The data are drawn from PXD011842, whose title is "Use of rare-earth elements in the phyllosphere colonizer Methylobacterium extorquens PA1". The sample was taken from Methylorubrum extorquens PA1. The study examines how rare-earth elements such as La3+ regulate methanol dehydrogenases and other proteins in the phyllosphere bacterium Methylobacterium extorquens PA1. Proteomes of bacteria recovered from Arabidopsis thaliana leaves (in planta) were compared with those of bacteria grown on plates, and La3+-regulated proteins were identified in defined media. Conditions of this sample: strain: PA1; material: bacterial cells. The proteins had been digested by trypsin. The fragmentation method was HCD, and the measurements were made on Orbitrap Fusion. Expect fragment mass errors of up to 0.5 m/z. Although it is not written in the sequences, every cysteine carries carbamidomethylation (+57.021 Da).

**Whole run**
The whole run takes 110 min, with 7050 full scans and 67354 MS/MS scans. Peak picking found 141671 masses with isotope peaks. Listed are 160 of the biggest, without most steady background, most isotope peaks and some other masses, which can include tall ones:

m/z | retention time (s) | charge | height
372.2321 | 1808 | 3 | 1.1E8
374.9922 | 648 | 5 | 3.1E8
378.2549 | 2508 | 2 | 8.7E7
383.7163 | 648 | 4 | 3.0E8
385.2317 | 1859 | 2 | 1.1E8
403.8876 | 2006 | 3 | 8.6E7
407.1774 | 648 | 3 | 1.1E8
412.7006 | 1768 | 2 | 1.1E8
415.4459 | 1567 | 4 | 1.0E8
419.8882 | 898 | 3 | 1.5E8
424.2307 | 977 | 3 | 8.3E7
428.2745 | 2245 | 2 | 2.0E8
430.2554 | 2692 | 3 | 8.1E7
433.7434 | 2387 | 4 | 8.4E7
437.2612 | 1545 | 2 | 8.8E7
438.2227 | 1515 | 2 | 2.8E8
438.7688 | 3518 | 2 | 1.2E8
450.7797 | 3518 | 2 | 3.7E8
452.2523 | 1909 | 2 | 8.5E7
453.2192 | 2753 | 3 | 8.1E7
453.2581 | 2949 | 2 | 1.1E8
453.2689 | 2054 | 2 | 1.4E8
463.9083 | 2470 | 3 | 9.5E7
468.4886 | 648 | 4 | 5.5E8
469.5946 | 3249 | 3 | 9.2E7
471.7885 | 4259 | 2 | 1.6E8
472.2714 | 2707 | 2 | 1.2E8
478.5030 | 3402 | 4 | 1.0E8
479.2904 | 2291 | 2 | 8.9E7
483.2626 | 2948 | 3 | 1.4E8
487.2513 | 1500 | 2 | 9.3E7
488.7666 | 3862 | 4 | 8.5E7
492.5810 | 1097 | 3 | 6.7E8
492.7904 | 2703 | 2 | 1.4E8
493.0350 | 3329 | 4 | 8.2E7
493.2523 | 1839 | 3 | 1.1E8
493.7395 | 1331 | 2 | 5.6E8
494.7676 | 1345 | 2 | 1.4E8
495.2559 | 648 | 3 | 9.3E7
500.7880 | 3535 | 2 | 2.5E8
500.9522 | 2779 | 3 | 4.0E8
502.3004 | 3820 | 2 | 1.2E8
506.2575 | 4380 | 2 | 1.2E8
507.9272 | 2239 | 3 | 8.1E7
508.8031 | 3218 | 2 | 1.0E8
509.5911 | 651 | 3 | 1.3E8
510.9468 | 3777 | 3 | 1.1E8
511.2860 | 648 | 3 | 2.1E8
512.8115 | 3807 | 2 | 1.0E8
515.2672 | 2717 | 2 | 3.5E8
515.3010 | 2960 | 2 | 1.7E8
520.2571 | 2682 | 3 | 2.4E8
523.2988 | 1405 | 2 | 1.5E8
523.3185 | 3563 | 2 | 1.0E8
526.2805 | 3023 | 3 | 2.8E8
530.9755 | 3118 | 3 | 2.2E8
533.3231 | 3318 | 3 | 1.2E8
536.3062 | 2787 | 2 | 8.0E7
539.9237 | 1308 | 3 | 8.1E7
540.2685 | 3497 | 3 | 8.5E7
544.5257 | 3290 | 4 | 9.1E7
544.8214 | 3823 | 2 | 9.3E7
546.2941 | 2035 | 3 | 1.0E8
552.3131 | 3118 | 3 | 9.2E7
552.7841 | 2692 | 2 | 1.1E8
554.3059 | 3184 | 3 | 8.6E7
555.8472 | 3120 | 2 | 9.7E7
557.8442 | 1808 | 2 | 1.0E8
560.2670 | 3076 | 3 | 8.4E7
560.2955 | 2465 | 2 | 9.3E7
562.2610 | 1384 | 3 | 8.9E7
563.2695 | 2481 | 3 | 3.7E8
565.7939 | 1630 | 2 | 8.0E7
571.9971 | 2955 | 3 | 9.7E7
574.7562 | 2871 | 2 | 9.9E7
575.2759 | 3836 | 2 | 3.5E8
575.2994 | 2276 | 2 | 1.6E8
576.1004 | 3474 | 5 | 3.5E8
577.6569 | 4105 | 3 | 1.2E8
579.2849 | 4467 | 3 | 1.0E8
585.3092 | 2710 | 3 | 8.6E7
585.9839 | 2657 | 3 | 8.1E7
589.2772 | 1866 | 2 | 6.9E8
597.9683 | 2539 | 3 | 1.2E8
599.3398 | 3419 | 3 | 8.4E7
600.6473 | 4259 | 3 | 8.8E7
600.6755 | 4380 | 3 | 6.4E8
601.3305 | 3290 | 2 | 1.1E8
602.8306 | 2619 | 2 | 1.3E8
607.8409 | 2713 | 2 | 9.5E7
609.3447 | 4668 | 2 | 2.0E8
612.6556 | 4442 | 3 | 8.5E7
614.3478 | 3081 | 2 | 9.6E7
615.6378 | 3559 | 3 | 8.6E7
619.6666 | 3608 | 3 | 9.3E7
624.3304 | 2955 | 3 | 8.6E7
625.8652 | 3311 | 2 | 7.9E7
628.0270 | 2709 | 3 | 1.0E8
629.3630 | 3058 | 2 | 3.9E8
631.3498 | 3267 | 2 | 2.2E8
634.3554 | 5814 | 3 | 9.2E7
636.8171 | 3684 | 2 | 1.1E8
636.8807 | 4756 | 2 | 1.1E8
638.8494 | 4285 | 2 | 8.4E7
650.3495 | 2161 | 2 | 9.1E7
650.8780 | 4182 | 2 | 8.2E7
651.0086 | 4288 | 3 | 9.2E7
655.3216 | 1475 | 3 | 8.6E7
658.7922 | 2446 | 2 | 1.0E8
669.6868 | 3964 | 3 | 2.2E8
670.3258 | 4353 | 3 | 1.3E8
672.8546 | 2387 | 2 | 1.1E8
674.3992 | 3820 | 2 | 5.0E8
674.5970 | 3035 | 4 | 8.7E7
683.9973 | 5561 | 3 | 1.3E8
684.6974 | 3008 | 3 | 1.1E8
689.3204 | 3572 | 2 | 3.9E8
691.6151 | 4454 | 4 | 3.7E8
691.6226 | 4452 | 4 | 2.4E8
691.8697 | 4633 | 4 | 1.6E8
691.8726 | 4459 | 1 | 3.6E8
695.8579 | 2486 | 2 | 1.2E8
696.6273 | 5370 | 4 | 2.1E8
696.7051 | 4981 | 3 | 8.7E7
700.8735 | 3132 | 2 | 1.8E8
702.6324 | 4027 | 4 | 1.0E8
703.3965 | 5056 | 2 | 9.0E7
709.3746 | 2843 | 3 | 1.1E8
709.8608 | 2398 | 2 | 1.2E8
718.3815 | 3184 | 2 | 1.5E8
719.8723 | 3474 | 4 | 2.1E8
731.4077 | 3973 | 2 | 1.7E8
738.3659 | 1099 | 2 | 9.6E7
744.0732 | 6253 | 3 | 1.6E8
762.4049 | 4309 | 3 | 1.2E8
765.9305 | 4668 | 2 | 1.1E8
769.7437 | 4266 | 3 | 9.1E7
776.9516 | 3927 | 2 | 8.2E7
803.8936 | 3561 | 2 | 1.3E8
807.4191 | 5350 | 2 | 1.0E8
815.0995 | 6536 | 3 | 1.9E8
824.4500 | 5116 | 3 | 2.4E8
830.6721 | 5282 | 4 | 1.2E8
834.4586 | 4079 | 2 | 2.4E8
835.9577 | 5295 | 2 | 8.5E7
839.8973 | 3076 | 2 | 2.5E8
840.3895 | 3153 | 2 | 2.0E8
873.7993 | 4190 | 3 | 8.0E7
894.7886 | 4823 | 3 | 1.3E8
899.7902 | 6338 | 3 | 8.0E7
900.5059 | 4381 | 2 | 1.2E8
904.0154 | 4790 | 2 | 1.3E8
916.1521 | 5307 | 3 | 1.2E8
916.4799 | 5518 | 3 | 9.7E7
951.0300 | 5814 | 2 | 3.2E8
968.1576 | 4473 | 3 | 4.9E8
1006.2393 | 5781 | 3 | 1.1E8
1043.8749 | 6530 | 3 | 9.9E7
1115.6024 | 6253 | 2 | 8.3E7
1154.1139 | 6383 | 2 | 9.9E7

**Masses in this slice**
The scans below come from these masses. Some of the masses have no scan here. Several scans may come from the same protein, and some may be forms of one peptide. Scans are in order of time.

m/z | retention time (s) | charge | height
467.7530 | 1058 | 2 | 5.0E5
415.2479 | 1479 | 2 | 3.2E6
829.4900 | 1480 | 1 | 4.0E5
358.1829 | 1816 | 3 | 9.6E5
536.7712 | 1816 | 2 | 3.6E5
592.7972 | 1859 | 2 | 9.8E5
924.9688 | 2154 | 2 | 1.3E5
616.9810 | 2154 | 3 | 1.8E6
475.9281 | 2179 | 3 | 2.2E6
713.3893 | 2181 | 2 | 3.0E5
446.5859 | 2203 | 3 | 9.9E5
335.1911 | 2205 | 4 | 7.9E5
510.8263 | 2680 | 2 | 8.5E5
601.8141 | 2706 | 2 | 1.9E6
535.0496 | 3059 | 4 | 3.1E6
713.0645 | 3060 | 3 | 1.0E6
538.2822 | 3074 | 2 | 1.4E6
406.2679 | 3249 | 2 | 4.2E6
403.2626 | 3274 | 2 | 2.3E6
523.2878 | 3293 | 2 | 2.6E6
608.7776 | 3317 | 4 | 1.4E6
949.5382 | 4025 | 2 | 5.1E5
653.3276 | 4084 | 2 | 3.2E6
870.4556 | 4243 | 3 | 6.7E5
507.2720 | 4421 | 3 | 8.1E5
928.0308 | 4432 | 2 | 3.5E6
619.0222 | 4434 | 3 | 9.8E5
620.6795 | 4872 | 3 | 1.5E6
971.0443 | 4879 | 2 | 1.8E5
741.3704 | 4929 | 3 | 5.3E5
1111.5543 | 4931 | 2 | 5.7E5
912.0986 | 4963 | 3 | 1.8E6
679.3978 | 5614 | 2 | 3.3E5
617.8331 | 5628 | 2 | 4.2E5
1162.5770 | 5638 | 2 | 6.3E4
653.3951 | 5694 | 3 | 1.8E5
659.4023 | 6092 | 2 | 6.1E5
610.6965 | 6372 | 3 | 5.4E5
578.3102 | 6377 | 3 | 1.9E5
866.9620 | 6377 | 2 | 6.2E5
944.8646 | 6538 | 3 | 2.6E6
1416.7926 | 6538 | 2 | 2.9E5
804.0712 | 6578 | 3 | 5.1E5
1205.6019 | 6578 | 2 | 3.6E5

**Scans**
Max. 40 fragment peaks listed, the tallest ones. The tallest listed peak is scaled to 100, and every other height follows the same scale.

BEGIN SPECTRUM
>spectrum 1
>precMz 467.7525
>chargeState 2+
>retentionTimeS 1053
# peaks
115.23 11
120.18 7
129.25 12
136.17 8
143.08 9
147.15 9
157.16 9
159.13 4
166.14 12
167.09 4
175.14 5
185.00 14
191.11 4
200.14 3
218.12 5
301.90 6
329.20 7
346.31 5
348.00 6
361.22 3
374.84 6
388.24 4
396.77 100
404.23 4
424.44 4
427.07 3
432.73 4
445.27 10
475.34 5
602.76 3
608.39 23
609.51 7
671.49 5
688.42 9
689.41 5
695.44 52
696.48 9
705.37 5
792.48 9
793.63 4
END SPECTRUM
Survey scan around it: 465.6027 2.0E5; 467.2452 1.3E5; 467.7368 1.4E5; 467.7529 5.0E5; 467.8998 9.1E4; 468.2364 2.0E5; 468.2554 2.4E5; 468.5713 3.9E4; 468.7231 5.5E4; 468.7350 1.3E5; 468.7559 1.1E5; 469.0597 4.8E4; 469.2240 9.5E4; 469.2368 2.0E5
Ranked matches:
#1 AAPSYVQAK (confident)
Source protein: Alpha-1,4 glucan phosphorylase (glgP, A0A2N9AT72, Methylorubrum extorquens)
Ion assignments:
147.15 → y1
218.12 → y2
346.31 → y3
445.27 → y4
608.39 → y5
695.44 → y6
792.48 → y7
396.77 → y7²⁺
143.08 → b2
200.14 → y2-H2O
329.20 → y3-NH3
115.23 → a2
136.17 → Y immonium
609.51 → y5 M+1
696.48 → y6 M+1
793.63 → y7 M+1

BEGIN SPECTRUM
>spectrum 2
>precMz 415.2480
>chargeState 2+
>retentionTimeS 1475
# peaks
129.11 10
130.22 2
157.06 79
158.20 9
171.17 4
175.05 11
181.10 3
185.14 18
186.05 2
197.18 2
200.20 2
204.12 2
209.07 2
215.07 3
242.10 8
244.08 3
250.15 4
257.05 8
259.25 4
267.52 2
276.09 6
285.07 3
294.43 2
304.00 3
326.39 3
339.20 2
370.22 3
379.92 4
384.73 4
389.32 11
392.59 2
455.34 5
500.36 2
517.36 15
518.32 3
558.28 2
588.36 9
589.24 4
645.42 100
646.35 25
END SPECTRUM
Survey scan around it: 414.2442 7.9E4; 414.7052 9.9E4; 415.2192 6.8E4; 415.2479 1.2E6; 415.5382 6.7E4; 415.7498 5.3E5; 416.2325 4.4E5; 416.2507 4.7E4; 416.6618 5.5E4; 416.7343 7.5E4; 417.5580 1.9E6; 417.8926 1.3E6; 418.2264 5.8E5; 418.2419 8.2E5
Ranked matches:
#1 ALGAQITR (confident)
Source protein: 3-phosphoshikimate 1-carboxyvinyltransferase (aroA, B7KZL6, Methylorubrum extorquens)
Ion assignments:
175.05 → y1
276.09 → y2
389.32 → y3
517.36 → y4
588.36 → y5
645.42 → y6
185.14 → b2
242.10 → b3
500.36 → y4-NH3
157.06 → a2
518.32 → y4 M+1
589.24 → y5 M+1
646.35 → y6 M+1

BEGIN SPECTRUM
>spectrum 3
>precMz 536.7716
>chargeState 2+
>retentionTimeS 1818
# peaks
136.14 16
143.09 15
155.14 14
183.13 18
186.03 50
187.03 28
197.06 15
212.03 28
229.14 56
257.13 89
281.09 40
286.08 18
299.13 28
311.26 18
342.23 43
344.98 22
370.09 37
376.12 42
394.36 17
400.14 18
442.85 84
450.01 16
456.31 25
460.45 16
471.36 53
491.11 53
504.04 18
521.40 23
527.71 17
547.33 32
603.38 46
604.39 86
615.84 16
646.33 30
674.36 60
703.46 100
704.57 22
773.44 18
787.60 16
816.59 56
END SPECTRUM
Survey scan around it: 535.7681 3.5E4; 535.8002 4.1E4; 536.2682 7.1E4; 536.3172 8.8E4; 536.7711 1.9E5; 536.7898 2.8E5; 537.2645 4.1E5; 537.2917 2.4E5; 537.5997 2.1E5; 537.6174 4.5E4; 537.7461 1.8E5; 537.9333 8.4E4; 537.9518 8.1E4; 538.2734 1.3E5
Ranked matches:
#1 MGPLAFHGSR (confident)
Source protein: Alpha-1,4 glucan phosphorylase (glgP, A0A2N9AT72, Methylorubrum extorquens)
Ion assignments:
456.31 → y4
603.38 → y5
674.36 → y6
787.60 → y7
394.36 → y7²⁺
442.85 → y8²⁺
471.36 → y9²⁺
286.08 → b3
450.01 → b9²⁺
527.71 → parent-H2O²⁺

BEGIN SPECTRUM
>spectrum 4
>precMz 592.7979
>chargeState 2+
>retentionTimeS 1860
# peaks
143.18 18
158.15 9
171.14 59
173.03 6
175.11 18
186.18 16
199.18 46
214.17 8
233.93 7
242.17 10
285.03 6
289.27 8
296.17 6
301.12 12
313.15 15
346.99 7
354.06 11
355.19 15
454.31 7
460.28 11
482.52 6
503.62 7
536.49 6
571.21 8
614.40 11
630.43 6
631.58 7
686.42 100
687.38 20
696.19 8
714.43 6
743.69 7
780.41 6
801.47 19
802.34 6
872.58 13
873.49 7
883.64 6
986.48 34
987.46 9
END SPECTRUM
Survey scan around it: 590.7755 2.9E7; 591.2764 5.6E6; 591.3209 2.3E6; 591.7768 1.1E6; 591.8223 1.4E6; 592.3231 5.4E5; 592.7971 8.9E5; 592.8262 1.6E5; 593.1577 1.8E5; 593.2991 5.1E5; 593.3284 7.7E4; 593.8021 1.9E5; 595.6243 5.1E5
Ranked matches:
#1 VVNADPEIGDR (confident)
Source protein: Alpha-1,4 glucan phosphorylase (glgP, A0A2N9AT72, Methylorubrum extorquens)
Ion assignments:
175.11 → y1
460.28 → y4
686.42 → y6
801.47 → y7
872.58 → y8
986.48 → y9
199.18 → b2
313.15 → b3
158.15 → y1-NH3
571.21 → y5-H2O
296.17 → b3-NH3
171.14 → a2
687.38 → y6 M+1
802.34 → y7 M+1
873.49 → y8 M+1
987.46 → y9 M+1

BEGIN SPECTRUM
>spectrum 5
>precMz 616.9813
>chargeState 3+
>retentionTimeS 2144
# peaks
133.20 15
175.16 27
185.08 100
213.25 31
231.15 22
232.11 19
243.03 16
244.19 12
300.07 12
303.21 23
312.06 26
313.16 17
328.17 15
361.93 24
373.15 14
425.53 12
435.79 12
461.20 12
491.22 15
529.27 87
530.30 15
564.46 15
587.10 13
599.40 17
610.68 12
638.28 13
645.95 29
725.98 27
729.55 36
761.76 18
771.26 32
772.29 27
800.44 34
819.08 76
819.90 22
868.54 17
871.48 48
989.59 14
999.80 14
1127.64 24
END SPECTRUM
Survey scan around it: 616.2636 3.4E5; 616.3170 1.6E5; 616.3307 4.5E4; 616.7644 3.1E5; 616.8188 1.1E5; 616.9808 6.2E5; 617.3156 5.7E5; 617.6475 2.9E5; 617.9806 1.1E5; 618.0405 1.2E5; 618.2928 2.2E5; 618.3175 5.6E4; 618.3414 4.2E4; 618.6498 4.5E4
Ranked matches:
#1 IVDACYGAQAATVPEKR (confident)
Source protein: Alpha-1,4 glucan phosphorylase (glgP, A0A2N9AT72, Methylorubrum extorquens)
Ion assignments:
175.16 → y1
303.21 → y2
529.27 → y4
729.55 → y6
800.44 → y7
871.48 → y8
1127.64 → y11
564.46 → y11²⁺
645.95 → y12²⁺
725.98 → y13²⁺
761.76 → y14²⁺
819.08 → y15²⁺
868.54 → y16²⁺
213.25 → b2
328.17 → b3
185.08 → a2
530.30 → y4 M+1

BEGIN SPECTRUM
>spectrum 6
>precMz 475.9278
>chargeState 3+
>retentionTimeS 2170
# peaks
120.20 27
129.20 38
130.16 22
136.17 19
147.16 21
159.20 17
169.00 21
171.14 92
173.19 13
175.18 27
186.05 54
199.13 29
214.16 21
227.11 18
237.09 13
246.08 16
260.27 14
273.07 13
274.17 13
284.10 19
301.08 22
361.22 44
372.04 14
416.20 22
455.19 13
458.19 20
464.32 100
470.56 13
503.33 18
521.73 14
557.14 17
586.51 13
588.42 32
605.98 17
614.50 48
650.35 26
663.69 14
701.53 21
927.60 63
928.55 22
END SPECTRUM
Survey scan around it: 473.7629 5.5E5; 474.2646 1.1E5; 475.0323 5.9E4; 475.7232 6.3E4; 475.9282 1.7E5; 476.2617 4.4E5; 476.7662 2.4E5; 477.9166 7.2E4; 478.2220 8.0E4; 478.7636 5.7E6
Compared with scan 4, the neutral mass is about 241.18 Da heavier. The peaks in common include scan 4's b2. Moved by the same mass: scan 4's y4 to 701.53 (y6 here), y6 to 927.60 (y8 here).
Ranked matches:
#1 VVNADPEIGDRLK (confident)
Source protein: Alpha-1,4 glucan phosphorylase (glgP, A0A2N9AT72, Methylorubrum extorquens)
Ion assignments:
147.16 → y1
260.27 → y2
588.42 → y5
701.53 → y6
927.60 → y8
464.32 → y8²⁺
521.73 → y9²⁺
372.04 → y10³⁺
614.50 → y11²⁺
199.13 → b2
129.20 → y1-H2O
171.14 → a2
416.20 → y3 or y7²⁺
928.55 → y8 M+1

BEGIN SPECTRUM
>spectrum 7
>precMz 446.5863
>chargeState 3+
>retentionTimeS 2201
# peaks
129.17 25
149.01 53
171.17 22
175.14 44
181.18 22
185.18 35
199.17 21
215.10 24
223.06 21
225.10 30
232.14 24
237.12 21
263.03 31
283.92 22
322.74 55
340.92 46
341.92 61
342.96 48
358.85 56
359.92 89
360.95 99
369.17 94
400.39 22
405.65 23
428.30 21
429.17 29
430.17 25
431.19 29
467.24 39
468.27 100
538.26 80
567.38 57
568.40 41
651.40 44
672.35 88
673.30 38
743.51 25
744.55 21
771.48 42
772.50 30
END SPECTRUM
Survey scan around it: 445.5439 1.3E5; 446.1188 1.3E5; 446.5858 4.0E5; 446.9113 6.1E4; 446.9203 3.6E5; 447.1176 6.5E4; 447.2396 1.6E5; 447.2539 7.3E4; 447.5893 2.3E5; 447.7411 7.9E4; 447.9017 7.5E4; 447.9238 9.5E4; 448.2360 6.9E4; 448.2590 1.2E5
Ranked matches:
#1 DGRVPFVVVHGR (confident)
Source protein: Precorrin-8X methylmutase (KEC54_08360, A0AAX3WJI8, Methylorubrum extorquens)
Ion assignments:
175.14 → y1
232.14 → y2
369.17 → y3
185.18 → y3²⁺
468.27 → y4
567.38 → y5
223.06 → y6³⁺
428.30 → b4
672.35 → b6
771.48 → b7
215.10 → y2-NH3 or b4²⁺
673.30 → b6 M+1

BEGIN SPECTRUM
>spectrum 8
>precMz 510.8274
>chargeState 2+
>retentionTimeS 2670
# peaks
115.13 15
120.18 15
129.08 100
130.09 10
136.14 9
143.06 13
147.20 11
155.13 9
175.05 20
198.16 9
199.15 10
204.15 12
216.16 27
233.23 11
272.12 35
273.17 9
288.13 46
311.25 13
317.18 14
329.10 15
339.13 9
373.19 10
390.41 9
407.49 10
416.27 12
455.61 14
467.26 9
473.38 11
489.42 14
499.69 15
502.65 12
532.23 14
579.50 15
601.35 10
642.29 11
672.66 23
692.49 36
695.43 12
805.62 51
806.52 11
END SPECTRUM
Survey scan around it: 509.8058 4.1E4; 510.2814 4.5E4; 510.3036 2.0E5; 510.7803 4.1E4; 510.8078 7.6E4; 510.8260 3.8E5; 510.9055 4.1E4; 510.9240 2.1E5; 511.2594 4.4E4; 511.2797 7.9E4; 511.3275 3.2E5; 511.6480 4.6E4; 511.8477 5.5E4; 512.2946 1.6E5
Ranked matches:
#1 SKLLYVLGK (confident)
Source protein: Alpha-1,4 glucan phosphorylase (glgP, A0A2N9AT72, Methylorubrum extorquens)
Ion assignments:
147.20 → y1
204.15 → y2
317.18 → y3
416.27 → y4
579.50 → y5
692.49 → y6
805.62 → y7
216.16 → b2
329.10 → b3
129.08 → y1-H2O
198.16 → b2-H2O
199.15 → b2-NH3
311.25 → b3-H2O
136.14 → Y immonium
806.52 → y7 M+1

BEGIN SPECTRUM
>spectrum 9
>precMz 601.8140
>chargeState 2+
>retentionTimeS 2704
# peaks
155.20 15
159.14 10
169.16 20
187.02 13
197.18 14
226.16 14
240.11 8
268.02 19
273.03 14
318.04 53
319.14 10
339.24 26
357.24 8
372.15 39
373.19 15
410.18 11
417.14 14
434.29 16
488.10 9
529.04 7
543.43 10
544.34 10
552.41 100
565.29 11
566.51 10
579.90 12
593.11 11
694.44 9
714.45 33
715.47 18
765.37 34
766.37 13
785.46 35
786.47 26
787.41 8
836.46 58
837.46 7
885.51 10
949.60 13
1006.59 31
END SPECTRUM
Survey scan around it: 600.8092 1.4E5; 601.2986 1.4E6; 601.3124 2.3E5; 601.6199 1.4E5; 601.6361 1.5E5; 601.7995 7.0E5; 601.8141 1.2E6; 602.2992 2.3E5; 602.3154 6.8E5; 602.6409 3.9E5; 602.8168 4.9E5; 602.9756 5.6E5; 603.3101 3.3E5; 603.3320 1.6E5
Ranked matches:
#1 VPGLAAEMGTTR (confident)
Source protein: Precorrin-8X methylmutase (KEC54_08360, A0AAX3WJI8, Methylorubrum extorquens)
Ion assignments:
434.29 → y4
565.29 → y5
694.44 → y6
765.37 → y7
836.46 → y8
949.60 → y9
1006.59 → y10
552.41 → y11²⁺
197.18 → b2
543.43 → y11-H2O²⁺
169.16 → a2
226.16 → a3
593.11 → parent-H2O²⁺
766.37 → y7 M+1
837.46 → y8 M+1

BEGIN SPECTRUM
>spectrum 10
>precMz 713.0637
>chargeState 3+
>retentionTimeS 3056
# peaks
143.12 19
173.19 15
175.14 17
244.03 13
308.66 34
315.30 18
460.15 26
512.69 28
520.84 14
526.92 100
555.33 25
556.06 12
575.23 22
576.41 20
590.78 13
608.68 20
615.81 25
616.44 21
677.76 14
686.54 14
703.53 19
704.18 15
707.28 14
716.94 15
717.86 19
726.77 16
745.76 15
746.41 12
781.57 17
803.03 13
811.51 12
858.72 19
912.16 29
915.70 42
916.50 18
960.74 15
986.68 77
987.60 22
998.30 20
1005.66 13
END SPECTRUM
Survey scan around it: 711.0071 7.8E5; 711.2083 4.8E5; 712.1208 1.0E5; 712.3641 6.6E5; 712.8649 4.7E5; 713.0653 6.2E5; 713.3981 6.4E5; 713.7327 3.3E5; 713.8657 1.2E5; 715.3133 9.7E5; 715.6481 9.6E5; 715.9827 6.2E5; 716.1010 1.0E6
Ranked matches:
#1 AAATYVKPLHVAGGDAVVELR (confident)
Source protein: Alpha-1,4 glucan phosphorylase (glgP, A0A2N9AT72, Methylorubrum extorquens)
Ion assignments:
175.14 → y1
308.66 → y5²⁺
686.54 → y6
858.72 → y8
986.68 → y10
716.94 → y14²⁺
912.16 → y17²⁺
608.68 → y17³⁺
998.30 → y19²⁺
143.12 → b2
315.30 → b4
526.92 → b10²⁺
726.77 → b15²⁺
811.51 → b17²⁺
915.70 → y9 or b9
707.28 → parent-H2O³⁺
987.60 → y10 M+1

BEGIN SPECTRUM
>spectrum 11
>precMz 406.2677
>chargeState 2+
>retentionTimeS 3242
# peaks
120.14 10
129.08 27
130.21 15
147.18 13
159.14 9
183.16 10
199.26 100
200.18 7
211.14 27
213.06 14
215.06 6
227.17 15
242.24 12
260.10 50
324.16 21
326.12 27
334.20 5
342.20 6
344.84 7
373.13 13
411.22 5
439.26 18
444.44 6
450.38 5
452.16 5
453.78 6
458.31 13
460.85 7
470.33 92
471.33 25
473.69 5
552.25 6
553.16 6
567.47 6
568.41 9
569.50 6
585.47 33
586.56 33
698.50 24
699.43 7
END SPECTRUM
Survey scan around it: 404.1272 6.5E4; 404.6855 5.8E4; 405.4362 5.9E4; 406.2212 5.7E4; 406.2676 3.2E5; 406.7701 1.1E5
Ranked matches:
#1 ILDPILK (confident)
Source protein: 3-phosphoshikimate 1-carboxyvinyltransferase (aroA, B7KZL6, Methylorubrum extorquens)
Ion assignments:
147.18 → y1
260.10 → y2
373.13 → y3
470.33 → y4
585.47 → y5
698.50 → y6
227.17 → b2
342.20 → b3
439.26 → b4
552.25 → b5
129.08 → y1-H2O
242.24 → y2-H2O
567.47 → y5-H2O
568.41 → y5-NH3
324.16 → b3-H2O
199.26 → a2
411.22 → a4
471.33 → y4 M+1
699.43 → y6 M+1

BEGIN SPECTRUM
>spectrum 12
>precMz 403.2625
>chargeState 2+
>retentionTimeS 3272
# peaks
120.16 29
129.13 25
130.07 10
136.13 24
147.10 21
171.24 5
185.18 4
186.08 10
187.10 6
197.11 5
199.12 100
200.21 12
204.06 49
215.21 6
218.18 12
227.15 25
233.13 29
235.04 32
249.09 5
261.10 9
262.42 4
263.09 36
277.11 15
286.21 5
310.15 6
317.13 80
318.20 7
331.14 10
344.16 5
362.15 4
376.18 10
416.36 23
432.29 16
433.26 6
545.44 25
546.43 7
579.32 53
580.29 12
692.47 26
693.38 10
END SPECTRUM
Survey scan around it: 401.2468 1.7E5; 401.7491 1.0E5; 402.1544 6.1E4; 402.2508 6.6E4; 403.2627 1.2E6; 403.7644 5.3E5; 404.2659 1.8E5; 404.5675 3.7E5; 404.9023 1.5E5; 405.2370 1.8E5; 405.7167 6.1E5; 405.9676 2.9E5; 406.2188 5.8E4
Compared with scan 8, this peptide measures about 215.13 Da lighter. The peaks in common include that scan's y1, y2, y3, y4, y5 and y6.
Ranked matches:
#1 LLYVLGK (confident)
Source protein: Alpha-1,4 glucan phosphorylase (glgP, A0A2N9AT72, Methylorubrum extorquens)
Ion assignments:
147.10 → y1
204.06 → y2
317.13 → y3
416.36 → y4
579.32 → y5
692.47 → y6
227.15 → b2
129.13 → y1-H2O
186.08 → y2-H2O
199.12 → a2
362.15 → a3
136.13 → Y immonium
580.29 → y5 M+1
693.38 → y6 M+1

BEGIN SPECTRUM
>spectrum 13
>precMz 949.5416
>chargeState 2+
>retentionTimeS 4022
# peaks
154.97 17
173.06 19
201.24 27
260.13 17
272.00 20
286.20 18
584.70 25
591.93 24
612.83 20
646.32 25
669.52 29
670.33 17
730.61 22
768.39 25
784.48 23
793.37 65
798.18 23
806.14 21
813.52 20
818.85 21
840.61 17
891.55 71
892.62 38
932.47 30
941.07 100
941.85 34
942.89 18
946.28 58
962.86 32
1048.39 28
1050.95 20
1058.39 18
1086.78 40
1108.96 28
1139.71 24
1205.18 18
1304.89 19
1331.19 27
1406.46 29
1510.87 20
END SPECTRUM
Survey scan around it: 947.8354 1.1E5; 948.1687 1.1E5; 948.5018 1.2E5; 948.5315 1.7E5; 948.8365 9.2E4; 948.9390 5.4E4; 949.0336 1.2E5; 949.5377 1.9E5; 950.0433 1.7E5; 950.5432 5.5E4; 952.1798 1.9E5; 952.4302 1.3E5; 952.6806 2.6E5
Ranked matches:
#1 EAIPIRYELPVASAQIK (fairly confident)
Source protein: 3-phosphoshikimate 1-carboxyvinyltransferase (aroA, B7KZL6, Methylorubrum extorquens)
Ion assignments:
260.13 → y2
813.52 → y8
793.37 → y14²⁺
201.24 → b2
591.93 → b10²⁺
1510.87 → b14
840.61 → y15-H2O²⁺
173.06 → a2
286.20 → a3

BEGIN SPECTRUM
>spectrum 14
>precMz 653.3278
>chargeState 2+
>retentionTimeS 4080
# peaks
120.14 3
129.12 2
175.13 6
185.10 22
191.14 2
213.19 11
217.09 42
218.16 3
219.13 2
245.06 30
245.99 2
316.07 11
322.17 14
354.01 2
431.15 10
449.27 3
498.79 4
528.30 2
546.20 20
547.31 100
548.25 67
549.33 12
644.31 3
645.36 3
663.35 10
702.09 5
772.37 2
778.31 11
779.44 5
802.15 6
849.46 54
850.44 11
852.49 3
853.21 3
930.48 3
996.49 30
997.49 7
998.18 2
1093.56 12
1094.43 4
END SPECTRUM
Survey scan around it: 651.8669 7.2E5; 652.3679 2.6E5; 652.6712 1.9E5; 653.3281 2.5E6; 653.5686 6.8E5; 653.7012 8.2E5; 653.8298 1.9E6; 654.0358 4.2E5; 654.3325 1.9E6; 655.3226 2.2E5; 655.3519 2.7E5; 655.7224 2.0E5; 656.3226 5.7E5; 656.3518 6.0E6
Ranked matches:
#1 LVPFADDPEFR (confident)
Source protein: Alpha-1,4 glucan phosphorylase (glgP, A0A2N9AT72, Methylorubrum extorquens)
Ion assignments:
175.13 → y1
322.17 → y2
663.35 → y5
778.31 → y6
849.46 → y7
996.49 → y8
498.79 → y8²⁺
1093.56 → y9
547.31 → y9²⁺
213.19 → b2
528.30 → b5
645.36 → y5-H2O
185.10 → a2
644.31 → parent-H2O²⁺
120.14 → F immonium
779.44 → y6 M+1
850.44 → y7 M+1
997.49 → y8 M+1
1094.43 → y9 M+1

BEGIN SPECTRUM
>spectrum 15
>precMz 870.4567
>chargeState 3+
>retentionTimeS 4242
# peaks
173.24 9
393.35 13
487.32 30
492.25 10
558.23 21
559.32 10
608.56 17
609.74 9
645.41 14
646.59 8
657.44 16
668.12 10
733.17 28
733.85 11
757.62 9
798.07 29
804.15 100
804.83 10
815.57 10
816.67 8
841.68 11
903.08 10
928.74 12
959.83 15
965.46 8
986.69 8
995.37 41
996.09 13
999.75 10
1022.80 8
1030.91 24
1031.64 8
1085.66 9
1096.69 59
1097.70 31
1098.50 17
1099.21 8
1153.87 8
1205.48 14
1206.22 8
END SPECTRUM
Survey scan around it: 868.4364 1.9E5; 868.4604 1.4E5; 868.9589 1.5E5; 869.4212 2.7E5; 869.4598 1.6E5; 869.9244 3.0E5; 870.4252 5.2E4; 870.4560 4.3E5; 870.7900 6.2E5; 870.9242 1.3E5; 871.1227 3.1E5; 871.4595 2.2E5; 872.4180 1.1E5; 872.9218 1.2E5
Ranked matches:
#1 SLPDHAAIQLNDTHPAIAVPELMR (confident)
Source protein: a variant or close relative of Alpha-1,4 glucan phosphorylase (glgP, A0A2N9AT72, Methylorubrum extorquens)
Ion assignments:
645.41 → y5
815.57 → y7
928.74 → y8
999.75 → y9
1096.69 → y10
668.12 → y12²⁺
903.08 → y16²⁺
959.83 → y17²⁺
995.37 → y18²⁺
1030.91 → y19²⁺
1099.21 → y20²⁺
733.17 → y20³⁺
1205.48 → y22²⁺
804.15 → y22³⁺
757.62 → b14²⁺
1031.64 → b20²⁺
1022.80 → b20-H2O²⁺
173.24 → a2
841.68 → b16²⁺ or y23³⁺
1097.70 → y10 M+1

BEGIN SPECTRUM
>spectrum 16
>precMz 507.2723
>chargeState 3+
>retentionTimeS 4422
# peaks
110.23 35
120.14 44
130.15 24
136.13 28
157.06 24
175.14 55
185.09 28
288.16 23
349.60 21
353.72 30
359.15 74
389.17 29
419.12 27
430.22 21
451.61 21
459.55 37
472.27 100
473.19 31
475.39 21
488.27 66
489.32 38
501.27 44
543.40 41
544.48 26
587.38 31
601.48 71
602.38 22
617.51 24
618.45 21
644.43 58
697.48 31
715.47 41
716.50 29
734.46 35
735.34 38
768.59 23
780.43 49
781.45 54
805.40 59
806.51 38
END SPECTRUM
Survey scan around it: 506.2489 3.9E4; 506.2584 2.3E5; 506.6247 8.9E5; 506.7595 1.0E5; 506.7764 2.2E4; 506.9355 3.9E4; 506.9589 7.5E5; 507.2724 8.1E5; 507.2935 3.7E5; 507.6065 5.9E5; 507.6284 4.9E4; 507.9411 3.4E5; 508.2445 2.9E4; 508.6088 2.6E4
Ranked matches:
#1 ERDWFAATALALR (confident)
Source protein: Alpha-1,4 glucan phosphorylase (glgP, A0A2N9AT72, Methylorubrum extorquens)
Ion assignments:
175.14 → y1
288.16 → y2
359.15 → y3
472.27 → y4
543.40 → y5
644.43 → y6
715.47 → y7
587.38 → b4
734.46 → b5
805.40 → b6
157.06 → y1-H2O
501.27 → parent-H2O³⁺
120.14 → F immonium
473.19 → y4 M+1
806.51 → b6 M+1

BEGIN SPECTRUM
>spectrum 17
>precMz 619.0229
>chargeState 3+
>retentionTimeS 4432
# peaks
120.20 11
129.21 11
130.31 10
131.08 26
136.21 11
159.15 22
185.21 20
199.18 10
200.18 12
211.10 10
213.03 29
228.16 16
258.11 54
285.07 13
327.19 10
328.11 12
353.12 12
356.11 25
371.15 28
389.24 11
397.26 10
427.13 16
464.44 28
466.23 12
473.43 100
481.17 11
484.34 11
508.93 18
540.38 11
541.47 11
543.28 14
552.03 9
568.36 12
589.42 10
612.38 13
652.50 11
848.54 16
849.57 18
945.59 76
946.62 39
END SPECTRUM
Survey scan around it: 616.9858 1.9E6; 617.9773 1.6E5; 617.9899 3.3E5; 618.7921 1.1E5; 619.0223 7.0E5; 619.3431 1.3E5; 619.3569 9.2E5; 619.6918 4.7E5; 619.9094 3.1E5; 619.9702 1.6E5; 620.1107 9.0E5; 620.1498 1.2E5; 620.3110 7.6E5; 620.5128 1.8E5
Ranked matches:
#1 SAVLLAGLNAPGTTTVIEK (confident)
Source protein: 3-phosphoshikimate 1-carboxyvinyltransferase (aroA, B7KZL6, Methylorubrum extorquens)
Ion assignments:
389.24 → y3
589.42 → y5
848.54 → y8
945.59 → y9
473.43 → y9²⁺
508.93 → y10²⁺
159.15 → b2
258.11 → b3
484.34 → b5
612.38 → b7
464.44 → y9-H2O²⁺
466.23 → b5-H2O
131.08 → a2
946.62 → y9 M+1

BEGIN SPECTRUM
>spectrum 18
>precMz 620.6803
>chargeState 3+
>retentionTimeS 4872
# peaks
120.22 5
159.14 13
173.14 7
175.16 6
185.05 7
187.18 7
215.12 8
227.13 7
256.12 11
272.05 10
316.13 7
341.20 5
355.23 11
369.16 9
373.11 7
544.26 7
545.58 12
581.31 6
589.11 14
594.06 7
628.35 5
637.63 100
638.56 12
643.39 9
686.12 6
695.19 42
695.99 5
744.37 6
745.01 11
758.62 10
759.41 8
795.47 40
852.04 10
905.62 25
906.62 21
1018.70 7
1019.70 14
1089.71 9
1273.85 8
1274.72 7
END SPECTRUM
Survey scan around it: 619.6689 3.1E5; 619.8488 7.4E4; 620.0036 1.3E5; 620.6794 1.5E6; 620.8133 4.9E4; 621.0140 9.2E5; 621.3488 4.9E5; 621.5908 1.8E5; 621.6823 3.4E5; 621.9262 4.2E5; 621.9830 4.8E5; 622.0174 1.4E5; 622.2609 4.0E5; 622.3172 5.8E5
Ranked matches:
#1 TGITVDPSALFDVQIKR (confident)
Source protein: Alpha-1,4 glucan phosphorylase (glgP, A0A2N9AT72, Methylorubrum extorquens)
Ion assignments:
175.16 → y1
643.39 → y5
758.62 → y6
905.62 → y7
1018.70 → y8
1089.71 → y9
545.58 → y9²⁺
589.11 → y10²⁺
1273.85 → y11
637.63 → y11²⁺
695.19 → y12²⁺
744.37 → y13²⁺
159.14 → b2
187.18 → b4²⁺
628.35 → y11-H2O²⁺
686.12 → y12-H2O²⁺
355.23 → b4-H2O
120.22 → F immonium
1274.72 → y11 M+1

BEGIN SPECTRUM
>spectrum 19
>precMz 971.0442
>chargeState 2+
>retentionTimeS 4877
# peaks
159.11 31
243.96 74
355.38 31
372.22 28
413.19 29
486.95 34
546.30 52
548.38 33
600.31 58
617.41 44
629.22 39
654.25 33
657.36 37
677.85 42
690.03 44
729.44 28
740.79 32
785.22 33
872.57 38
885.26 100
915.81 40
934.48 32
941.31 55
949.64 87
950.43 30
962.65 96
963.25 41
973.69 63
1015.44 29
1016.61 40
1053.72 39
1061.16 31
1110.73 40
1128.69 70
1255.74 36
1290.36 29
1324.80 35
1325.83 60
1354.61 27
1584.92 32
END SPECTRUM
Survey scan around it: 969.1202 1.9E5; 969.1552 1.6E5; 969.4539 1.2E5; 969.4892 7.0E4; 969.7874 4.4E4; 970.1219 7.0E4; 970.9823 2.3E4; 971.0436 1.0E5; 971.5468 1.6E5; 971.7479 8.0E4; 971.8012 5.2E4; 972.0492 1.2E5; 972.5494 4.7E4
Ranked matches:
#1 (+43.01)-EAIPIRYELPVASAQIK (doubtful)
Source protein: 3-phosphoshikimate 1-carboxyvinyltransferase (aroA, B7KZL6, Methylorubrum extorquens), if the peptide is right
Ion assignments:
546.30 → y5
617.41 → y6
1584.92 → y14
885.26 → y16²⁺
1015.44 → b8
1128.69 → b9
1324.80 → b11

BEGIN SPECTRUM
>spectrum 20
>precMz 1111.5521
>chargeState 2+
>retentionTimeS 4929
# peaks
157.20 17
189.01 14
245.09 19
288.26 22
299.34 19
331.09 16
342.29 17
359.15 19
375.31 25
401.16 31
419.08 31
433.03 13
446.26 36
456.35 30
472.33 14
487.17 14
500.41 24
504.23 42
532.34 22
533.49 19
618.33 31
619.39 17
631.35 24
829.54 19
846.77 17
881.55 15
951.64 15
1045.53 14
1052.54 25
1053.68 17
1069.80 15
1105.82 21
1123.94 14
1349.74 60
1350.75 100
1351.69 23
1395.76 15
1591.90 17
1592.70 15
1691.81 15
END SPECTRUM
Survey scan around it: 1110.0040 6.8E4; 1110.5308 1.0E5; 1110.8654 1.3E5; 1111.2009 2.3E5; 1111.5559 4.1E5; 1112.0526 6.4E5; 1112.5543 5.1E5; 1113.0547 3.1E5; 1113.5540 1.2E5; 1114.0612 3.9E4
Ranked matches:
#1 LMMGVVGGQPVTATFDGDASLR (confident)
Source protein: 3-phosphoshikimate 1-carboxyvinyltransferase (aroA, B7KZL6, Methylorubrum extorquens)
Ion assignments:
288.26 → y2
375.31 → y3
446.26 → y4
618.33 → y6
1052.54 → y10
1349.74 → y13
1591.90 → y16
245.09 → b2
532.34 → b5
631.35 → b6
157.20 → y1-H2O
359.15 → b3-NH3
504.23 → a5
619.39 → y6 M+1
1053.68 → y10 M+1

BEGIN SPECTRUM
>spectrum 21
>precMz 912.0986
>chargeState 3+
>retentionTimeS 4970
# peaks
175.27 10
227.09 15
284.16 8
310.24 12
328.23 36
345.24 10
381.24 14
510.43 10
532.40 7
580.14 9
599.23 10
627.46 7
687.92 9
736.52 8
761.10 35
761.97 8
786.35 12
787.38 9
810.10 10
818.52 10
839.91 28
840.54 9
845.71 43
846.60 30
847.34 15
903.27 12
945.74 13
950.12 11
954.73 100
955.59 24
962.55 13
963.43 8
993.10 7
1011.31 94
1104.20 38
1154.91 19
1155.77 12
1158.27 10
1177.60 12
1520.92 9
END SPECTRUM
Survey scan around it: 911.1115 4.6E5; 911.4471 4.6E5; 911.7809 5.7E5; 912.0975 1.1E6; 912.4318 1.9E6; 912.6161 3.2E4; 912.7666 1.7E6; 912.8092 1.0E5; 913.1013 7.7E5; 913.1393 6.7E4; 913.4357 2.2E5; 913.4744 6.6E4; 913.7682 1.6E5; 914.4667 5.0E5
Ranked matches:
#1 EAPETWLSEGNPWEFPRPEATYK (fairly confident)
Source protein: Alpha-1,4 glucan phosphorylase (glgP, A0A2N9AT72, Methylorubrum extorquens)
Ion assignments:
310.24 → y2
1520.92 → y12
761.10 → y12²⁺
954.73 → y16²⁺
1011.31 → y17²⁺
1104.20 → y18²⁺
736.52 → y18³⁺
1154.91 → y19²⁺
845.71 → y21³⁺
847.34 → y7-NH3

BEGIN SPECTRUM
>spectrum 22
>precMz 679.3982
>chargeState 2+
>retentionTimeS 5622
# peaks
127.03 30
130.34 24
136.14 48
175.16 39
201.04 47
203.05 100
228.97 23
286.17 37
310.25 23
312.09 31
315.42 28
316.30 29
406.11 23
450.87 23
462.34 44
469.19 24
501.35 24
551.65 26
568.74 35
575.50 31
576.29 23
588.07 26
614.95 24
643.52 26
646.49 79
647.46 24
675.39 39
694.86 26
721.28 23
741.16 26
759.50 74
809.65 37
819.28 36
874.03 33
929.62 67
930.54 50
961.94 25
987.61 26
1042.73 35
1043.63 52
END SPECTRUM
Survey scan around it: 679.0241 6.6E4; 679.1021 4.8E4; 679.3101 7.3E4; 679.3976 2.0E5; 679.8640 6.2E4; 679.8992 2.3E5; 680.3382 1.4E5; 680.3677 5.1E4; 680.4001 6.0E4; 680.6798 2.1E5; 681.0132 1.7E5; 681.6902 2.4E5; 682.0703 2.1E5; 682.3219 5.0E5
Ranked matches:
#1 AMILGLLAIGETR (confident)
Source protein: a variant or close relative of 3-phosphoshikimate 1-carboxyvinyltransferase (aroA, B7KZL6, Methylorubrum extorquens)
Ion assignments:
462.34 → y4
575.50 → y5
646.49 → y6
759.50 → y7
929.62 → y9
1042.73 → y10
203.05 → b2
316.30 → b3
175.16 → y1 or a2
647.46 → y6 M+1
930.54 → y9 M+1

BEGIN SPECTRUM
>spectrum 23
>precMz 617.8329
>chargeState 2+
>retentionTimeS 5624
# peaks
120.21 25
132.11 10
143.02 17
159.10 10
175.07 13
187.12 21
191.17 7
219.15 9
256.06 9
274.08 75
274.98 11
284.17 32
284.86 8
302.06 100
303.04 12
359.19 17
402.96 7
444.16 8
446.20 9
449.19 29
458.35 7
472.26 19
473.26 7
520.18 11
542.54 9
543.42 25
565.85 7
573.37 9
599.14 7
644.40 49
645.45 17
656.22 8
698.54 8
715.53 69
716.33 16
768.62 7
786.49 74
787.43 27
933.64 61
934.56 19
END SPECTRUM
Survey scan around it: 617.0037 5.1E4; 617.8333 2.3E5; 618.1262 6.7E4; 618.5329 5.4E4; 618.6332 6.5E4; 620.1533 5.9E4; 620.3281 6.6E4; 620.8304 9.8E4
Against scan 16, the neutral mass is about 285.14 Da lighter. Shared peaks include that scan's y1, y3, y4, y5, y6 and y7. Moved by the same mass: scan 16's b4 to 302.06 (b2 here), b5 to 449.19 (b3 here), b6 to 520.18 (b4 here).
Ranked matches:
#1 DWFAATALALR (confident)
Source protein: Alpha-1,4 glucan phosphorylase (glgP, A0A2N9AT72, Methylorubrum extorquens)
Ion assignments:
175.07 → y1
359.19 → y3
472.26 → y4
543.42 → y5
644.40 → y6
715.53 → y7
786.49 → y8
933.64 → y9
302.06 → b2
449.19 → b3
520.18 → b4
768.62 → y8-H2O
458.35 → y9-H2O²⁺
284.17 → b2-H2O
274.08 → a2
120.21 → F immonium
159.10 → W immonium
473.26 → y4 M+1
645.45 → y6 M+1
716.33 → y7 M+1
787.43 → y8 M+1
934.56 → y9 M+1

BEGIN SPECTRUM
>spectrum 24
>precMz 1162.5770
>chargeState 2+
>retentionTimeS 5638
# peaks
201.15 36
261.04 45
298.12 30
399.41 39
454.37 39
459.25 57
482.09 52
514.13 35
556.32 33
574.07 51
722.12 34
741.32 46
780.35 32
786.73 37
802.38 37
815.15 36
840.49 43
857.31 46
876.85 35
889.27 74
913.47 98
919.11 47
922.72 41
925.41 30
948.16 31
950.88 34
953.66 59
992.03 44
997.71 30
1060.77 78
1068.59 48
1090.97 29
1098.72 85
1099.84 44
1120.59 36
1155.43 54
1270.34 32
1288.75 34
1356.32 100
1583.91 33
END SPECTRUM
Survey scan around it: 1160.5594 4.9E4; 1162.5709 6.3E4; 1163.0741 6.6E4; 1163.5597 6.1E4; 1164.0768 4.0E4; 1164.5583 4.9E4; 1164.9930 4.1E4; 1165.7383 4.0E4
Ranked matches:
#1 DLGVDLAGVEGAEPDAALGN(+0.98)GGLGR (tentative)
Source protein: Alpha-1,4 glucan phosphorylase (glgP, A0A2N9AT72, Methylorubrum extorquens), if the peptide is right
Ion assignments:
459.25 → y5
574.07 → y6
1098.72 → y12
1583.91 → y17
741.32 → b8
840.49 → b9
556.32 → y6-H2O
201.15 → a2
1099.84 → y12 M+1

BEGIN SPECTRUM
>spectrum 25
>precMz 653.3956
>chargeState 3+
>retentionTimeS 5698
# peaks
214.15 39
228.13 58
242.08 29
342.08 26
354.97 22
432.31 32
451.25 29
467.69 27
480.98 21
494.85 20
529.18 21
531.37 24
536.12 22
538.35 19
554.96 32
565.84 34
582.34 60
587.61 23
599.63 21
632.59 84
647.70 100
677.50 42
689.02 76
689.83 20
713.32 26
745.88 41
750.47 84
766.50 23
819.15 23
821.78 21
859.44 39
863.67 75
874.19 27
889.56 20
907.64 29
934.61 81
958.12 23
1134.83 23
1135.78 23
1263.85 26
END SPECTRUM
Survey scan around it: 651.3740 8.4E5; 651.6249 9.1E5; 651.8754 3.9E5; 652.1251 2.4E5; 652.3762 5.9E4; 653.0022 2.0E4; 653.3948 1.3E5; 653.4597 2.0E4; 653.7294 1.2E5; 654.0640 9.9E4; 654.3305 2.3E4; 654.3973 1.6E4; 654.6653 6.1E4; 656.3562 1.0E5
Ranked matches:
#1 QLLNLIETVALYQAIKK (confident)
Source protein: Alpha-1,4 glucan phosphorylase (glgP, A0A2N9AT72, Methylorubrum extorquens)
Ion assignments:
587.61 → y5
750.47 → y6
863.67 → y7
432.31 → y7²⁺
934.61 → y8
467.69 → y8²⁺
1134.83 → y10
1263.85 → y11
632.59 → y11²⁺
689.02 → y12²⁺
745.88 → y13²⁺
859.44 → y15²⁺
242.08 → b2
582.34 → b5
451.25 → b4-H2O
214.15 → a2
677.50 → b12-H2O²⁺ or b6-H2O
647.70 → parent-H2O³⁺

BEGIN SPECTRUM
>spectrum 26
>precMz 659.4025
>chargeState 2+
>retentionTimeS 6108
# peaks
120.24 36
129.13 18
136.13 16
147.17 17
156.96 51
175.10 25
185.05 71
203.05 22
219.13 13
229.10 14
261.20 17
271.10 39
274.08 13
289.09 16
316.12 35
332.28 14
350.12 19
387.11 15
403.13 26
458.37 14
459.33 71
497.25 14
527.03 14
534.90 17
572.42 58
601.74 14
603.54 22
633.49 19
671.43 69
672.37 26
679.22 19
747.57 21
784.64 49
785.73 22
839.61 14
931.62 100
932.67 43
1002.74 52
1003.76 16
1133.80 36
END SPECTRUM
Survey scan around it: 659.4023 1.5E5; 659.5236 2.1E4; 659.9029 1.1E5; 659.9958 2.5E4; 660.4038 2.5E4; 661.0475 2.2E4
Ranked matches:
#1 IAMAFLVLGLAAK (confident)
Source protein: 3-phosphoshikimate 1-carboxyvinyltransferase (aroA, B7KZL6, Methylorubrum extorquens)
Ion assignments:
147.17 → y1
289.09 → y3
459.33 → y5
572.42 → y6
671.43 → y7
784.64 → y8
931.62 → y9
1002.74 → y10
1133.80 → y11
185.05 → b2
316.12 → b3
387.11 → b4
129.13 → y1-H2O
271.10 → y3-H2O
156.96 → a2
120.24 → F immonium
672.37 → y7 M+1
785.73 → y8 M+1
932.67 → y9 M+1
1003.76 → y10 M+1

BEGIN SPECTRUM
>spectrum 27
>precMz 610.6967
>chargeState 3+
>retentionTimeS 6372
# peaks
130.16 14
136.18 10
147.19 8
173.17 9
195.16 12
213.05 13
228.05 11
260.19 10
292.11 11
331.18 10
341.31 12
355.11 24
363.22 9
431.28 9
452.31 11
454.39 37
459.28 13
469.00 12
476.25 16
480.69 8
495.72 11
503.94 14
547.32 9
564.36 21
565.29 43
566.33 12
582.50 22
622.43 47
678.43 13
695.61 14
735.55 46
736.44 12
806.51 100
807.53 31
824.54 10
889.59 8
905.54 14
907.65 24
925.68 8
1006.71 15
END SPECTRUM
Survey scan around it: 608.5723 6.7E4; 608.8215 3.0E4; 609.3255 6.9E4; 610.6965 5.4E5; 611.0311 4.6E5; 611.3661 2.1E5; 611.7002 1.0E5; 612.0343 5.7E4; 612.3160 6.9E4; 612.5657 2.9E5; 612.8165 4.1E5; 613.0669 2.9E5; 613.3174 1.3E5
Against scan 25, the neutral mass is about 128.10 Da lighter. Shared peaks include that scan's b5. Moved by the same mass: scan 25's y5 to 459.28 (y4 here), y6 to 622.43 (y5 here), y7 to 735.55 (y6 here), y8 to 806.51 (y7 here), y10 to 1006.71 (y9 here).
Ranked matches:
#1 QLLNLIETVALYQAIK (confident)
Source protein: Alpha-1,4 glucan phosphorylase (glgP, A0A2N9AT72, Methylorubrum extorquens)
Ion assignments:
147.19 → y1
260.19 → y2
331.18 → y3
459.28 → y4
622.43 → y5
735.55 → y6
806.51 → y7
905.54 → y8
1006.71 → y9
355.11 → b3
582.50 → b5
695.61 → b6
824.54 → b7
925.68 → b8
130.16 → y1-NH3
452.31 → b4-NH3
564.36 → b5-H2O
565.29 → b5-NH3
678.43 → b6-NH3
907.65 → b8-H2O
454.39 → b8-H2O²⁺
503.94 → y9²⁺ or b9-H2O²⁺
136.18 → Y immonium
566.33 → b5-NH3 M+1
736.44 → y6 M+1
807.53 → y7 M+1

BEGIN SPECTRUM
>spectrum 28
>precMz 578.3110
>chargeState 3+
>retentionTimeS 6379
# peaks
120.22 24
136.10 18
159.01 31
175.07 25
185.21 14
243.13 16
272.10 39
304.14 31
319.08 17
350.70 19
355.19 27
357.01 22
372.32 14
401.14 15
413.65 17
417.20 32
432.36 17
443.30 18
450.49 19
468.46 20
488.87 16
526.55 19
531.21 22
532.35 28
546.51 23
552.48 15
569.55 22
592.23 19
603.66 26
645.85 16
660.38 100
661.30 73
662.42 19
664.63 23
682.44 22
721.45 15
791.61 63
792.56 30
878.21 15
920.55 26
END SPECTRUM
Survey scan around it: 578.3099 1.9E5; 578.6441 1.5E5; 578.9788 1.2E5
Ranked matches:
#1 TGLITTLIEMGADIER (confident)
Source protein: 3-phosphoshikimate 1-carboxyvinyltransferase (aroA, B7KZL6, Methylorubrum extorquens)
Ion assignments:
175.07 → y1
304.14 → y2
417.20 → y3
532.35 → y4
660.38 → y6
791.61 → y7
920.55 → y8
159.01 → b2
272.10 → b3
682.44 → b7-H2O
792.56 → y7 M+1

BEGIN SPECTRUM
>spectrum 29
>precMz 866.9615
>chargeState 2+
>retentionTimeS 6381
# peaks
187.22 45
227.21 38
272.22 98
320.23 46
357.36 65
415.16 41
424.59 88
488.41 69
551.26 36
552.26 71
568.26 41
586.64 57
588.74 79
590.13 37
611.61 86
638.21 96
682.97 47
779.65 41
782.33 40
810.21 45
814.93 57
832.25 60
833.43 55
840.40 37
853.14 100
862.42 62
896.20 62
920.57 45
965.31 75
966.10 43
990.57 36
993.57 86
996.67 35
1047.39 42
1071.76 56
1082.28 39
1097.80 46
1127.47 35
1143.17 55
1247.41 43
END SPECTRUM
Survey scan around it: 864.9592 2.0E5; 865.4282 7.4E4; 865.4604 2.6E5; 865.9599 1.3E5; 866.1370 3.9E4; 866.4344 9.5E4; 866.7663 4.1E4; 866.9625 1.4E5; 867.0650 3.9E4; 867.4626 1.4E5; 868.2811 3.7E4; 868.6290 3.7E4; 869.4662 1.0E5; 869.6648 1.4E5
Ranked matches:
#1 TGLITTLIEMGADIER (tentative)
Source protein: 3-phosphoshikimate 1-carboxyvinyltransferase (aroA, B7KZL6, Methylorubrum extorquens), if the peptide is right
Ion assignments:
920.57 → y8
1247.41 → y11
272.22 → b3

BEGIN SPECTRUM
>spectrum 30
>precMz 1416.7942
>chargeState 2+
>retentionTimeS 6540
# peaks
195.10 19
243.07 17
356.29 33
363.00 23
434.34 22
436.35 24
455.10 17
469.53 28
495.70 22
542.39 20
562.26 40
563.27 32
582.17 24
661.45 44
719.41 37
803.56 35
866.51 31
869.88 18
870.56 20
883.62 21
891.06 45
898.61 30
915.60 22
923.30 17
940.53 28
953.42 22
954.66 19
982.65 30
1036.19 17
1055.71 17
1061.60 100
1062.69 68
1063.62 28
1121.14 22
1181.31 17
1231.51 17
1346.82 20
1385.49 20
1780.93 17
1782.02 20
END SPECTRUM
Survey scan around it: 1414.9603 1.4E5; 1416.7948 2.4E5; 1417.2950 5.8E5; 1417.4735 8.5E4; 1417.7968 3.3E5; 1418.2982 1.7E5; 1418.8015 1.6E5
Ranked matches:
#1 LLELLDEGVAPPAAVIGIPVGFVGAAESK (fairly confident)
Source protein: Precorrin-8X methylmutase (KEC54_08360, A0AAX3WJI8, Methylorubrum extorquens)
Ion assignments:
363.00 → y3
434.34 → y4
562.26 → y6
661.45 → y7
1061.60 → y11
1231.51 → y13
356.29 → b3
469.53 → b4
582.17 → b5
883.62 → b8
982.65 → b9
1062.69 → y11 M+1

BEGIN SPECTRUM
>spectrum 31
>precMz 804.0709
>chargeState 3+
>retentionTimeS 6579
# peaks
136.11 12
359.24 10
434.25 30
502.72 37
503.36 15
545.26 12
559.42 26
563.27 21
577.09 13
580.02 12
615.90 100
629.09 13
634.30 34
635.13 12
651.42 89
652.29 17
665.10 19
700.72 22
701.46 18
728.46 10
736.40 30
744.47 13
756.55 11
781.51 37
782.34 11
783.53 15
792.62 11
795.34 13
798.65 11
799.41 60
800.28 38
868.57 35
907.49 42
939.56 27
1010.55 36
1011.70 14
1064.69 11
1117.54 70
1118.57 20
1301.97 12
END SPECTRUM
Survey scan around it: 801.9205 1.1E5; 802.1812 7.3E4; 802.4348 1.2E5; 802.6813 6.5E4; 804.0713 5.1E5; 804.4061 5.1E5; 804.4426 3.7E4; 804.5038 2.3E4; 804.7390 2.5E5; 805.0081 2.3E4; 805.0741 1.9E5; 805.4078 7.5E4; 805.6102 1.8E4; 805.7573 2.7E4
Ranked matches:
#1 APSMIDEYPILAVAASFAEGTTR (confident)
Source protein: 3-phosphoshikimate 1-carboxyvinyltransferase (aroA, B7KZL6, Methylorubrum extorquens)
Ion assignments:
434.25 → y4
563.27 → y5
634.30 → y6
781.51 → y7
868.57 → y8
939.56 → y9
1010.55 → y10
744.47 → b7
907.49 → b8
1117.54 → b10
559.42 → b10²⁺
615.90 → b11²⁺
651.42 → b12²⁺
700.72 → b13²⁺
736.40 → b14²⁺
545.26 → y5-H2O
359.24 → y3-H2O or a4
136.11 → Y immonium
635.13 → y6 M+1
782.34 → y7 M+1
1011.70 → y10 M+1

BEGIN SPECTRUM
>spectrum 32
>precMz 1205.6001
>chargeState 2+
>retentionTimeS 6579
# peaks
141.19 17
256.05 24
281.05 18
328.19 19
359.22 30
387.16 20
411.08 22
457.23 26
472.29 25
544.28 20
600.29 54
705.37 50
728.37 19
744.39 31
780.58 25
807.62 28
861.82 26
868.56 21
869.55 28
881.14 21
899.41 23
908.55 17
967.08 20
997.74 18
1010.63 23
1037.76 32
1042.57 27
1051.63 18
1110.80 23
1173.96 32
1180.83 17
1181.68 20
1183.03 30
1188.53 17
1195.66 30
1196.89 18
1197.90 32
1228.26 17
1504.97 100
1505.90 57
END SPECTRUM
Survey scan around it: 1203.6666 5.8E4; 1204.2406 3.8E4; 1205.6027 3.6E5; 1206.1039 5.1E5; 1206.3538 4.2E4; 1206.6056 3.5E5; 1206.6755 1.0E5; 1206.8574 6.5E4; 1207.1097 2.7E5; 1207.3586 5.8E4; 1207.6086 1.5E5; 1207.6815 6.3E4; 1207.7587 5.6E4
The same neutral mass as scan 31, at another charge and at about the same time. Recurring here: scan 31's b7, y8 and y10.
Ranked matches:
#1 APSMIDEYPILAVAASFAEGTTR (fairly confident)
Source protein: 3-phosphoshikimate 1-carboxyvinyltransferase (aroA, B7KZL6, Methylorubrum extorquens)
Ion assignments:
868.56 → y8
1010.63 → y10
1180.83 → y12
256.05 → b3
387.16 → b4
744.39 → b7
141.19 → a2
472.29 → a5
359.22 → a4 or y3-H2O

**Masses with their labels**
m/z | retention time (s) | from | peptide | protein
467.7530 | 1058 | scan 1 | AAPSYVQAK | glgP
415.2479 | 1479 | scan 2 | ALGAQITR | aroA
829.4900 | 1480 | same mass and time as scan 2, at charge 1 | ALGAQITR | aroA
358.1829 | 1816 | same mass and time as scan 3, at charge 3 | MGPLAFHGSR | glgP
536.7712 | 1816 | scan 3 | MGPLAFHGSR | glgP
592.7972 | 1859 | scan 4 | VVNADPEIGDR | glgP
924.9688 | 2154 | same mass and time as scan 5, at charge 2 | IVDACYGAQAATVPEKR | glgP
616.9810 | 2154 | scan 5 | IVDACYGAQAATVPEKR | glgP
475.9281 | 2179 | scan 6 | VVNADPEIGDRLK | glgP
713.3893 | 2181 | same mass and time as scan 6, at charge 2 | VVNADPEIGDRLK | glgP
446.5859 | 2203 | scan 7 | DGRVPFVVVHGR | Precorrin-8X methylmutase (A0AAX3WJI8)
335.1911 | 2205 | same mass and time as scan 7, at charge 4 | DGRVPFVVVHGR | Precorrin-8X methylmutase (A0AAX3WJI8)
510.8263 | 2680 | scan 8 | SKLLYVLGK | glgP
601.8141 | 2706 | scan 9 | VPGLAAEMGTTR | Precorrin-8X methylmutase (A0AAX3WJI8)
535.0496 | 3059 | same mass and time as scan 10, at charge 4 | AAATYVKPLHVAGGDAVVELR | glgP
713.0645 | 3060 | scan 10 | AAATYVKPLHVAGGDAVVELR | glgP
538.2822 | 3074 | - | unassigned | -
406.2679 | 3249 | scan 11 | ILDPILK | aroA
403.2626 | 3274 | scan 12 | LLYVLGK | glgP
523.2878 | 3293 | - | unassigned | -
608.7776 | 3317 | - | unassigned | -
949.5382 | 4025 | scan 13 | EAIPIRYELPVASAQIK | aroA
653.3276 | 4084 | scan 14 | LVPFADDPEFR | glgP
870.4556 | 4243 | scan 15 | SLPDHAAIQLNDTHPAIAVPELMR | a variant or close relative of glgP
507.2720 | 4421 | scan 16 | ERDWFAATALALR | glgP
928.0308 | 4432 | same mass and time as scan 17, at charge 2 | SAVLLAGLNAPGTTTVIEK | aroA
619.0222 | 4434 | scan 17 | SAVLLAGLNAPGTTTVIEK | aroA
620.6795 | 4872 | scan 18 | TGITVDPSALFDVQIKR | glgP
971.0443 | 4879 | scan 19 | (+43.01)-EAIPIRYELPVASAQIK (only a guess) | aroA, if the peptide is right
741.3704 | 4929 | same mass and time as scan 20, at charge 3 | LMMGVVGGQPVTATFDGDASLR | aroA
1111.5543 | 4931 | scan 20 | LMMGVVGGQPVTATFDGDASLR | aroA
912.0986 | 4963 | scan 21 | EAPETWLSEGNPWEFPRPEATYK | glgP
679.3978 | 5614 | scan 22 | AMILGLLAIGETR | a variant or close relative of aroA
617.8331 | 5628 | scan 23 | DWFAATALALR | glgP
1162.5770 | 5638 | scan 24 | DLGVDLAGVEGAEPDAALGN(+0.98)GGLGR (uncertain) | glgP, if the peptide is right
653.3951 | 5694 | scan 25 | QLLNLIETVALYQAIKK | glgP
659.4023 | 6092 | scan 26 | IAMAFLVLGLAAK | aroA
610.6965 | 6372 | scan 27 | QLLNLIETVALYQAIK | glgP
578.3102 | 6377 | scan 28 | TGLITTLIEMGADIER | aroA
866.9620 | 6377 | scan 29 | TGLITTLIEMGADIER (uncertain) | aroA, if the peptide is right
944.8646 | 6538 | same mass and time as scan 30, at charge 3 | LLELLDEGVAPPAAVIGIPVGFVGAAESK | Precorrin-8X methylmutase (A0AAX3WJI8)
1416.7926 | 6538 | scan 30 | LLELLDEGVAPPAAVIGIPVGFVGAAESK | Precorrin-8X methylmutase (A0AAX3WJI8)
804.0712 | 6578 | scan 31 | APSMIDEYPILAVAASFAEGTTR | aroA
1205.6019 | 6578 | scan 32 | APSMIDEYPILAVAASFAEGTTR | aroA

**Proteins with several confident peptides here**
- Scans 1, 3, 4, 5, 6, 8, 10, 12, 14, 15, 16, 18, 21, 23, 25 and 27: 16 peptides of Alpha-1,4 glucan phosphorylase (glgP, A0A2N9AT72, Methylorubrum extorquens) or of its close relatives. Scan 24 may belong here too.
- Scans 2, 11, 13, 17, 20, 22, 26, 28, 31 and 32: 9 peptides of 3-phosphoshikimate 1-carboxyvinyltransferase (aroA, B7KZL6, Methylorubrum extorquens) or of its close relatives. Scans 19 and 29 may belong here too.
- Scans 7, 9 and 30: 3 peptides of Precorrin-8X methylmutase (KEC54_08360, A0AAX3WJI8, Methylorubrum extorquens). These scans cover residues 106-117, 146-174 and 180-191 of its 210 residues.